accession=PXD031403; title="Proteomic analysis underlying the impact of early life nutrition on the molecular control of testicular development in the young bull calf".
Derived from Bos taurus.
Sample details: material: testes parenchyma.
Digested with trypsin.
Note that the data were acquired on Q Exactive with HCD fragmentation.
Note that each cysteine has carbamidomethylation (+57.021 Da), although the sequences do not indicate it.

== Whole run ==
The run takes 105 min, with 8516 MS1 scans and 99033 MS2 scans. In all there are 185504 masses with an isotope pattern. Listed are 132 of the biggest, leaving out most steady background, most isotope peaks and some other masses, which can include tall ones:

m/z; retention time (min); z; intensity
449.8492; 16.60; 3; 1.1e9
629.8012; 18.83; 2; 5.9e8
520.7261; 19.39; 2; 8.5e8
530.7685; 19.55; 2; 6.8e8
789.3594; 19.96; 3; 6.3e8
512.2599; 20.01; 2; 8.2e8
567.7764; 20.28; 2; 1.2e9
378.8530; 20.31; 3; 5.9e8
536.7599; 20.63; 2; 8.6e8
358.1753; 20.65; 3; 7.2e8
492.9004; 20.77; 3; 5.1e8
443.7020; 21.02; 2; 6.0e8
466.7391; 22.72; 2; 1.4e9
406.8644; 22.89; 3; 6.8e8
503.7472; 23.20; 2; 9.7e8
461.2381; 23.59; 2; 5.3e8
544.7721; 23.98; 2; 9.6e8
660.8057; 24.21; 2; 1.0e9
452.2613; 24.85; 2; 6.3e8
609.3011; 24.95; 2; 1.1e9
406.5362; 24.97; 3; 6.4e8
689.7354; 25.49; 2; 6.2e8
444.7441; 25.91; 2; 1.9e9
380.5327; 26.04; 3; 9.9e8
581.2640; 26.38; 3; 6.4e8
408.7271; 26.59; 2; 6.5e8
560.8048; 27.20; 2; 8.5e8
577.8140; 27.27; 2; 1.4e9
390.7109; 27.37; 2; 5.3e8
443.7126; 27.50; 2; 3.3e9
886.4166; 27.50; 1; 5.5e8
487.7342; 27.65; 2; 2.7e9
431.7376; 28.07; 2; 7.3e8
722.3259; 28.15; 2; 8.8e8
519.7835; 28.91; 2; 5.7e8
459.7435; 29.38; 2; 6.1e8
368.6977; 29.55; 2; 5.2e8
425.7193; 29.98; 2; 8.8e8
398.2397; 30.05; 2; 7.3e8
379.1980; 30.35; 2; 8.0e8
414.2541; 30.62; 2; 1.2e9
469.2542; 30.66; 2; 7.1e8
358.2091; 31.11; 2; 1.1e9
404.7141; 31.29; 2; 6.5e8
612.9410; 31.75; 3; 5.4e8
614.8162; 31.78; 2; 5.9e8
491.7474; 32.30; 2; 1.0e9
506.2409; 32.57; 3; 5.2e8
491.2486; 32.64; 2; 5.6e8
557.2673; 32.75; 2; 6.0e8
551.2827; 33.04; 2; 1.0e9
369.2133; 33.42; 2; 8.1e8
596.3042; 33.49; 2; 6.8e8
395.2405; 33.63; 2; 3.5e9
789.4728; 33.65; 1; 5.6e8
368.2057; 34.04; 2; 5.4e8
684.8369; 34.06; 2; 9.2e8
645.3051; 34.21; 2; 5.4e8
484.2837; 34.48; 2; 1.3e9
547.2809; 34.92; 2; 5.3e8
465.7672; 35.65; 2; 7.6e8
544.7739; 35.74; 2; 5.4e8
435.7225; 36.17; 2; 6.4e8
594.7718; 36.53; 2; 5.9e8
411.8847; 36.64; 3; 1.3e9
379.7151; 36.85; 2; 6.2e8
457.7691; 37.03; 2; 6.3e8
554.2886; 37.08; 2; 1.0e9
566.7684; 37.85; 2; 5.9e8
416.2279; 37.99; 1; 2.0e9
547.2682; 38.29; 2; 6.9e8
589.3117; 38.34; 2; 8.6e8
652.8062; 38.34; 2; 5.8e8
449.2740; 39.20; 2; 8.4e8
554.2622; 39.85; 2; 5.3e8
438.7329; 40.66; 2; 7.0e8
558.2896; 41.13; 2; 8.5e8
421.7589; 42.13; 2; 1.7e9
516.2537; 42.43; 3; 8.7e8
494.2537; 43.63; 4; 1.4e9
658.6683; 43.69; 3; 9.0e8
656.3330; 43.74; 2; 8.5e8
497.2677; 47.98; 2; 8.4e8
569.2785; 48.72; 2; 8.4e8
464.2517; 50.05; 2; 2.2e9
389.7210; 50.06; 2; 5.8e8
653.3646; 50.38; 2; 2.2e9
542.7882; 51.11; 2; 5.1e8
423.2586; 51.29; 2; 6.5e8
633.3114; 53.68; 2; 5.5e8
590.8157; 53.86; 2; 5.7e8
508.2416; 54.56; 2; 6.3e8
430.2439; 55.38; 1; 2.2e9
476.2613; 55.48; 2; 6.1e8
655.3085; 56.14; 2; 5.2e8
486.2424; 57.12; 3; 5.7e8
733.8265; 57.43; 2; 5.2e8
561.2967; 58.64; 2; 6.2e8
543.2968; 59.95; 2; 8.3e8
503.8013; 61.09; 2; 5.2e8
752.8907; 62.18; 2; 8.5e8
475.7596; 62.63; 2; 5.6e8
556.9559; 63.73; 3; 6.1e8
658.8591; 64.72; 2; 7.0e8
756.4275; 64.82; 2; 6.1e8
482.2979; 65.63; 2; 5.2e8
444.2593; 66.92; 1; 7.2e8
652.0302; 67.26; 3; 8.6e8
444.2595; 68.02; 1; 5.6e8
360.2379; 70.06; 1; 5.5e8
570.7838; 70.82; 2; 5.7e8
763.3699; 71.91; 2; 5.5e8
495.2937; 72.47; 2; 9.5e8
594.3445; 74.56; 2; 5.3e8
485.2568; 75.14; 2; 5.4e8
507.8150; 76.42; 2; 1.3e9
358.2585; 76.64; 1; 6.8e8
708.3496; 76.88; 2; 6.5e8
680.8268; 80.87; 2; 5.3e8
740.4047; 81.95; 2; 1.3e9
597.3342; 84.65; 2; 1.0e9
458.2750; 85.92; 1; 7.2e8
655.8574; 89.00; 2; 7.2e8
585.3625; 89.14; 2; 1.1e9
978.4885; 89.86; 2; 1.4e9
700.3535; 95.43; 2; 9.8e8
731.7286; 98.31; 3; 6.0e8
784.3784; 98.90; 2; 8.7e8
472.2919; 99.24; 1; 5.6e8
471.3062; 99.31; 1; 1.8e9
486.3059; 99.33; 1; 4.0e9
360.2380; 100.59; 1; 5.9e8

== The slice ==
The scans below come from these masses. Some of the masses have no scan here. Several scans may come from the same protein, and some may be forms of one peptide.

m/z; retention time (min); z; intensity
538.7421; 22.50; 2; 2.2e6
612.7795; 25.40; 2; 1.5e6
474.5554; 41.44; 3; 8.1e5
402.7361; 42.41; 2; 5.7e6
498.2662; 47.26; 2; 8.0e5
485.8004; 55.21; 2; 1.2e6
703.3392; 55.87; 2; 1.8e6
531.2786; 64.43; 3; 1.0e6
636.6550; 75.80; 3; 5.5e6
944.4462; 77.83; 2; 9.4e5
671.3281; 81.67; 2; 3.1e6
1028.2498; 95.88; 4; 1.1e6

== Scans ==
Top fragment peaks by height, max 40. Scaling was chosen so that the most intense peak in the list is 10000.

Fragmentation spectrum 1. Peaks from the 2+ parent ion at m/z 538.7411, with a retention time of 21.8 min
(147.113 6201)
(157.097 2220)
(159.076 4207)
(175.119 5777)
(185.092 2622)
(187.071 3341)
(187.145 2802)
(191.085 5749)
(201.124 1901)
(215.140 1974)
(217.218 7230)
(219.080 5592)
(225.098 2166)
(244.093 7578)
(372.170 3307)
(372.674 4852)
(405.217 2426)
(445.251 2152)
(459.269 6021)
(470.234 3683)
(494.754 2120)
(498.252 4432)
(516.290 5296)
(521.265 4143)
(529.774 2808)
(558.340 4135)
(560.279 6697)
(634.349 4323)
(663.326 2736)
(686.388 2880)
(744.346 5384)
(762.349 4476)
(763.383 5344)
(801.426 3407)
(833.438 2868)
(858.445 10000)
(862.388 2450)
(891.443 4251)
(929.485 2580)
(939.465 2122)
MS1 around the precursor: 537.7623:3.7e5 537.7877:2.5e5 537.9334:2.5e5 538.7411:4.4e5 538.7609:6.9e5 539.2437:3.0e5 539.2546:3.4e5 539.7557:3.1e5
Leading candidate: no confident match

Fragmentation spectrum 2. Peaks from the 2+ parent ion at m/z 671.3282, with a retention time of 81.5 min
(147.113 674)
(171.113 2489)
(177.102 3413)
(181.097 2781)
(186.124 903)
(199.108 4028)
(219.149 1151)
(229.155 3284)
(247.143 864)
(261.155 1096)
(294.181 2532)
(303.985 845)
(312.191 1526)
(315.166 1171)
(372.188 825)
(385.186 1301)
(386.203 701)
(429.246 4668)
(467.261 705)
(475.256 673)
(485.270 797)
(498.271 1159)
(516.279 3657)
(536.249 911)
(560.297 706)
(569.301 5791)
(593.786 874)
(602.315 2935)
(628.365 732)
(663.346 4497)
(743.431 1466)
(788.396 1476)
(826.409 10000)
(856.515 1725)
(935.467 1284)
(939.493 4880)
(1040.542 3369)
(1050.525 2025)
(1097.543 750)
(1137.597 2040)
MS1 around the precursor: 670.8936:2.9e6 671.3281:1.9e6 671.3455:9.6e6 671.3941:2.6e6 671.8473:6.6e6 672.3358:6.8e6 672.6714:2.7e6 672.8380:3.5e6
Leading candidate: TGTFFWPGSDVK
Conf.: 90%
Fragment matches:
  147.11 y1
  229.16 y2-NH3
  536.25 b5-H2O
  602.32 y6
  788.40 y7
  935.47 y8
Probably co-isolated: GFPTIYFSPANK [z=2] - y2 261.16, y4 429.25, b5 516.28, y6 663.35, b7 826.41, y8 939.49, y9 1040.54, y10 1137.60

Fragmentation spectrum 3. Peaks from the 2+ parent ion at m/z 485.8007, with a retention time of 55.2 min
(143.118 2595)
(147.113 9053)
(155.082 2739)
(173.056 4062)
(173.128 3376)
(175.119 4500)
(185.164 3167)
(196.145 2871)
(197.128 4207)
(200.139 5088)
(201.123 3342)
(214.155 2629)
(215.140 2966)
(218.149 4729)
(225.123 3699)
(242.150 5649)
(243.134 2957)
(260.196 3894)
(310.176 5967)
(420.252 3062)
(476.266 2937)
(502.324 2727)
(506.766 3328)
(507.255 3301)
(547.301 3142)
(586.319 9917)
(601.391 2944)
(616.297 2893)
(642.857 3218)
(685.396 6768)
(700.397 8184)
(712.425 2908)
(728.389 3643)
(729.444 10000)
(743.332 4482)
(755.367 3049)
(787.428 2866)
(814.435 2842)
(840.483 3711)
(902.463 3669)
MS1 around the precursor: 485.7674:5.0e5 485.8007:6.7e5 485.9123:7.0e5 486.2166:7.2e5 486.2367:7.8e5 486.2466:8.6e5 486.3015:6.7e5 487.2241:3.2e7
Leading candidate: LQQVLELK
Conf.: 99%
Fragment matches:
  147.11 y1
  214.16 a2
  225.12 b2-NH3
  242.15 b2
  260.20 y2
  420.25 y7-H2O++
  502.32 y4
  601.39 y5
  712.43 y6-NH3
  729.44 y6
  840.48 y7-NH3

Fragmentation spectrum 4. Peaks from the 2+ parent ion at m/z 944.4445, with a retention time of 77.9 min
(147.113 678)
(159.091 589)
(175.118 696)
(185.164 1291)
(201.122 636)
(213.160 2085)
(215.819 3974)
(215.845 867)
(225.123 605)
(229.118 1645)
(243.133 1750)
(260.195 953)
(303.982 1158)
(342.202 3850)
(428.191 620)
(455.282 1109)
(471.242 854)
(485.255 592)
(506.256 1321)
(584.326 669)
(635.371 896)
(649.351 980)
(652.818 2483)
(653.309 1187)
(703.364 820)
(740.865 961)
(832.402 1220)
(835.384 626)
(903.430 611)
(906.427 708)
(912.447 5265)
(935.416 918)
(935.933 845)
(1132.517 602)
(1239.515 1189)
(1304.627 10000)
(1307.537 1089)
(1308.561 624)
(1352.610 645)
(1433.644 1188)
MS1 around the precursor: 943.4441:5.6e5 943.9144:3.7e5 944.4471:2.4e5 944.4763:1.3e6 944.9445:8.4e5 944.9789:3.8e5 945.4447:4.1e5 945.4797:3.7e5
Leading candidate: EYDAGRDGFIDLM[Oxidation]ELK
Conf.: 90%
Fragment matches:
  147.11 y1
  260.20 y2
  649.35 y5
  740.87 y13++
  935.42 precursor-H2O++
  935.93 precursor-NH3++
  1239.52 b11
  1352.61 b12
Probably co-isolated: VLELEPNNFEATNELR [z=2] - y1 175.12, b2 213.16, b3 342.20, b4 455.28, b5 584.33, y6 703.36, y12 1433.64

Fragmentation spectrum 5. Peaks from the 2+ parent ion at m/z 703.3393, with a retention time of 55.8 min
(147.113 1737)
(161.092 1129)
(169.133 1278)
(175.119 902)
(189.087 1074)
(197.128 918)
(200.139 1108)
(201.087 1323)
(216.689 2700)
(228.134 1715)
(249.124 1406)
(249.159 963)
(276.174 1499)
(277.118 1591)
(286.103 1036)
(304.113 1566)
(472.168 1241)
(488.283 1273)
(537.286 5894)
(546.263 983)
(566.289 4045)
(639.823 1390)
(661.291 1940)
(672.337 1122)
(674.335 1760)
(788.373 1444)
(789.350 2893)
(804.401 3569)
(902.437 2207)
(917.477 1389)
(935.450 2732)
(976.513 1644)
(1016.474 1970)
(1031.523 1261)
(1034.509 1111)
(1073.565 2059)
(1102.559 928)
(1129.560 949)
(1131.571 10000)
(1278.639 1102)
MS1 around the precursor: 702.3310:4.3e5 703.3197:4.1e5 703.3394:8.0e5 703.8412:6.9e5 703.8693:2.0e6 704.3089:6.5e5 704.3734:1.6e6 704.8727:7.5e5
Leading candidate: EFLNLQDENQR
Conf.: 99%
Fragment matches:
  175.12 y1
  249.12 a2
  277.12 b2
  546.26 y4
  661.29 y5
  789.35 y6
  902.44 y7
  1016.47 y8
  1129.56 y9
Probably co-isolated: KFPVFNPATEEK [z=2] - y1 147.11, y6 674.34, y7 788.37, y8 935.45, y9 1034.51, y10 1131.57, y11 1278.64

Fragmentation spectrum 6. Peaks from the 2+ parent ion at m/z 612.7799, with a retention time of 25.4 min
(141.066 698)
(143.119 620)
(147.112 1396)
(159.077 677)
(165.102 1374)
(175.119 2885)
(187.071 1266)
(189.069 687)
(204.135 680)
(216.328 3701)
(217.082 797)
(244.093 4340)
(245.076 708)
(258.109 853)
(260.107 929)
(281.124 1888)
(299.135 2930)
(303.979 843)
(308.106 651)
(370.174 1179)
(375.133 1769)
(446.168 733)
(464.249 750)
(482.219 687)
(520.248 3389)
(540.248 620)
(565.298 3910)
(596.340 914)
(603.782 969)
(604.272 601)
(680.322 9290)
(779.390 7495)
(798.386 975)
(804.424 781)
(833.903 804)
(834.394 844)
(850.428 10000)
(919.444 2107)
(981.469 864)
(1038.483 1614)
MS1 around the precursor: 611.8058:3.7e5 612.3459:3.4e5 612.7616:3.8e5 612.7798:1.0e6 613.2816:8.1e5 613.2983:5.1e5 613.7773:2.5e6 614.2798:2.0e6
Leading candidate: ADGMAVDTTSTR
Conf.: 99%
Fragment matches:
  159.08 a2
  175.12 y1
  187.07 b2
  189.07 GM internal
  217.08 DT internal
  244.09 b3
  260.11 GMA internal
  375.13 b4
  446.17 b5
  464.25 y4
  565.30 y5
  604.27 precursor-NH3++
  680.32 y6
  779.39 y7
  850.43 y8
  981.47 y9
  1038.48 y10

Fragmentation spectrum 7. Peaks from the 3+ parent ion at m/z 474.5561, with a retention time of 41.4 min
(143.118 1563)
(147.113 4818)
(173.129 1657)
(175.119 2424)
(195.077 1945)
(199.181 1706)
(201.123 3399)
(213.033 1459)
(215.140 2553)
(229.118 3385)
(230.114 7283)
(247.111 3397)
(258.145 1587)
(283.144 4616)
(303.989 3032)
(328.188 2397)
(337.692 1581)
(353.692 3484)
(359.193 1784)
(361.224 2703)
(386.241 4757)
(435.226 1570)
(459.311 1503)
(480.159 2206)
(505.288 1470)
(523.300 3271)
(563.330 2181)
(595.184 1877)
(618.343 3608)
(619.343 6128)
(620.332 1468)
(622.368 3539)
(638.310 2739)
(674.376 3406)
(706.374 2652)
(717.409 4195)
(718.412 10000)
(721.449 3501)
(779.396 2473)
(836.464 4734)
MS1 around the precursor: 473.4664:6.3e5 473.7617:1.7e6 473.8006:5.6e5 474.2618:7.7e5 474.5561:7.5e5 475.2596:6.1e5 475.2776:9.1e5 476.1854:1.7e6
Leading candidate: FYEVNHCLPDK
Conf.: 60%
Also possible: other (40%)
Fragment matches:
  147.11 y1
  283.14 a2
  359.19 y3

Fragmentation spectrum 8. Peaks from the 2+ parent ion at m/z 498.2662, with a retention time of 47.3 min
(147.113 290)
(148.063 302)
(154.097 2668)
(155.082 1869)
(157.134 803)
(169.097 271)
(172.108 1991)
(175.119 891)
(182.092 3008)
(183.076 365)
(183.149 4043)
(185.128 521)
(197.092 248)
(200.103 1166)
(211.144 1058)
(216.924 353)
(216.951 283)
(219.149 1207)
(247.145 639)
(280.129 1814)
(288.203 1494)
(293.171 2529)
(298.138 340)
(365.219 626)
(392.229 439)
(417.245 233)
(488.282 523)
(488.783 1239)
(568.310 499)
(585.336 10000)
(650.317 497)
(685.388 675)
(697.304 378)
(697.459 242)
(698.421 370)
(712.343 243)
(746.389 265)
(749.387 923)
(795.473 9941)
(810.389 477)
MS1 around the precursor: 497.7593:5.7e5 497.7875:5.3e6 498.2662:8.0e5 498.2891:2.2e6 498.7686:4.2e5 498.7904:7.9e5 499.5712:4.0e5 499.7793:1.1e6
Leading candidate: FVVLEM[Oxidation]GGK
Conf.: 90%
Fragment matches:
  147.11 y1
  219.15 a2
  247.15 b2
  650.32 y6
  685.39 y7-CH4SO
  749.39 y7
Probably co-isolated: QAPIPAELR [z=2] - y1 175.12, b2 200.10, y2 288.20, y3 417.25, y4 488.28, y5 585.34, y6 698.42, y7 795.47

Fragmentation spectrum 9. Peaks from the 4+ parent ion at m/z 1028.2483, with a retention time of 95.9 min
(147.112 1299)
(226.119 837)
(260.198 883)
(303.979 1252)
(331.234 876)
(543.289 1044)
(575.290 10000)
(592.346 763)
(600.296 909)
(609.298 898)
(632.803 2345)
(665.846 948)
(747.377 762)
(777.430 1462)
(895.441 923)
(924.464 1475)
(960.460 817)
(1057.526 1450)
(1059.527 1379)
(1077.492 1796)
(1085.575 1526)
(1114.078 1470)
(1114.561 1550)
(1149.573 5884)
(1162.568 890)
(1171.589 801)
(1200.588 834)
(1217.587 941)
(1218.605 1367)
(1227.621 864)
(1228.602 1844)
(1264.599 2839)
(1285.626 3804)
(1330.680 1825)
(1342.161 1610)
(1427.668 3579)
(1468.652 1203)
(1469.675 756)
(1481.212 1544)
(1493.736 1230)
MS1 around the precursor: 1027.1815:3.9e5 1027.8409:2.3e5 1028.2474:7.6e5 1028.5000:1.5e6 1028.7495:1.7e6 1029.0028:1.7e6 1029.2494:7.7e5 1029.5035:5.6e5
Leading candidate: TFPNHYSIVTGLYPESHGIIDNNIYDPQM[Oxidation]NANFALK
Conf.: 99%
Fragment matches:
  147.11 y1
  226.12 PQ internal
  260.20 y2
  331.23 y3
  543.29 y10-CH4SO++
  575.29 y10++
  592.35 y5
  600.30 b11-H2O++
  609.30 b11++
  632.80 y11++
  665.85 b12++
  747.38 b13++
  777.43 y7
  924.46 y8
  960.46 b8
  1057.53 b19++
  1059.53 b9
  1085.58 y10-CH4SO
  1114.08 b20++
  1149.57 y10
  1162.57 b21-H2O++
  1171.59 b21++
  1217.59 b11
  1228.60 b22++
  1264.60 y11
  1285.63 b23++
  1330.68 b12
  1342.16 b24++
  1427.67 y12
  1481.21 b26++
  1493.74 b13

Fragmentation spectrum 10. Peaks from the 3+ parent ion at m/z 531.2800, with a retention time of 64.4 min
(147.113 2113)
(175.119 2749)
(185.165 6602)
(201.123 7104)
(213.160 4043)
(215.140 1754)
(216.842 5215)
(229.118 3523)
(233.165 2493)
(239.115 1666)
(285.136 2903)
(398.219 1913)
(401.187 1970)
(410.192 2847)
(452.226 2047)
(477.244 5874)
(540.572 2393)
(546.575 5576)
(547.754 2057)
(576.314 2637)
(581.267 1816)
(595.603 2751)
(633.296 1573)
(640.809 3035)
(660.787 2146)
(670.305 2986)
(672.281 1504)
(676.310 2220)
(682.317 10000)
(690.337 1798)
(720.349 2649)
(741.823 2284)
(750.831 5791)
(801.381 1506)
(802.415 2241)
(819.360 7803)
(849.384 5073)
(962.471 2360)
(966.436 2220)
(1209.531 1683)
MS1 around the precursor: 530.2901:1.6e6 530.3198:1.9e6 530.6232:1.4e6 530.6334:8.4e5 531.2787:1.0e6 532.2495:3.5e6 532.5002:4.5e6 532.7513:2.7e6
Leading candidate: VLVGNFIEGHTSYR
Conf.: 90%
Fragment matches:
  175.12 y1
  185.17 a2
  213.16 b2
  640.81 y11++
  690.34 y12++
  720.35 y6
  849.38 y7
  962.47 y8

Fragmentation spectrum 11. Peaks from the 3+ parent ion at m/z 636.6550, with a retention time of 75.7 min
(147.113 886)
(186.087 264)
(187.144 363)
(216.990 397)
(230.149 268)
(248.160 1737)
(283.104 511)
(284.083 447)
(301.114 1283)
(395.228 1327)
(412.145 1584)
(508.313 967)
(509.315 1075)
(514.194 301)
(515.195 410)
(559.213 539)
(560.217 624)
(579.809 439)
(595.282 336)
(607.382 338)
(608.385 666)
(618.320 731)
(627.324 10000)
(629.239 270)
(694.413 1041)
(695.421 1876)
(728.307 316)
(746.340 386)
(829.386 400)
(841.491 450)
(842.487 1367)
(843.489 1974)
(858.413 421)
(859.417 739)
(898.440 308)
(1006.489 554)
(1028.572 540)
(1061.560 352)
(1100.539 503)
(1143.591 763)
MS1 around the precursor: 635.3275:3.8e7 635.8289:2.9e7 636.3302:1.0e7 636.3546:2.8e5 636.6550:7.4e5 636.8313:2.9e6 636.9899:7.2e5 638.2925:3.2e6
Leading candidate: ITDVEHITGLSFYQER
Conf.: 60%
Also possible: other (40%)
Fragment matches:
  187.14 a2
  595.28 y4
  829.39 y6
  858.41 b15-H2O++
  1061.56 b10-H2O
  1100.54 y9
Probably co-isolated: QDGQFSVLFTK [z=2] - y1 147.11, y2 248.16, b3 301.11, y3 395.23, y4 508.31, y5 607.38, y6 694.41

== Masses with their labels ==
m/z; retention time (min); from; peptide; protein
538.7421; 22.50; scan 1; unknown; -
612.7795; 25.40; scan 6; ADGMAVDTTSTR; ZC3HAV1
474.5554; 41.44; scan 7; FYEVNHCLPDK (uncertain); PIWIL2, if the peptide is right
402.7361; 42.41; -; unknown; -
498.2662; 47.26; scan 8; FVVLEM[Oxidation]GGK; ZC3HAV1
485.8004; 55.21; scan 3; LQQVLELK; PIWIL2
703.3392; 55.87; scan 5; EFLNLQDENQR; RUFY2
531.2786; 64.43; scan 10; VLVGNFIEGHTSYR; ZC3HAV1
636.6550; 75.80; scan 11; ITDVEHITGLSFYQER (uncertain); ENPP1, if the peptide is right
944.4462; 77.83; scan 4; EYDAGRDGFIDLM[Oxidation]ELK; EFHD2
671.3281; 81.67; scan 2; TGTFFWPGSDVK; ENPP1
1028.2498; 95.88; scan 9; TFPNHYSIVTGLYPESHGIIDNNIYDPQM[Oxidation]NANFALK; ENPP1

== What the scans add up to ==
- Scans 2 and 9: 2 peptides of Ectonucleotide pyrophosphatase/phosphodiesterase family member 1 (ENPP1, F1MNS5). These scans cover residues 256-291 and 317-328 of its 924 residues. Scan 11 may belong here too.
- Scans 6, 8 and 10: 3 peptides of Zinc finger CCCH-type containing, antiviral 1 (ZC3HAV1, E1BCF8). These scans cover residues 49-57, 426-437 and 835-848 of its 896 residues.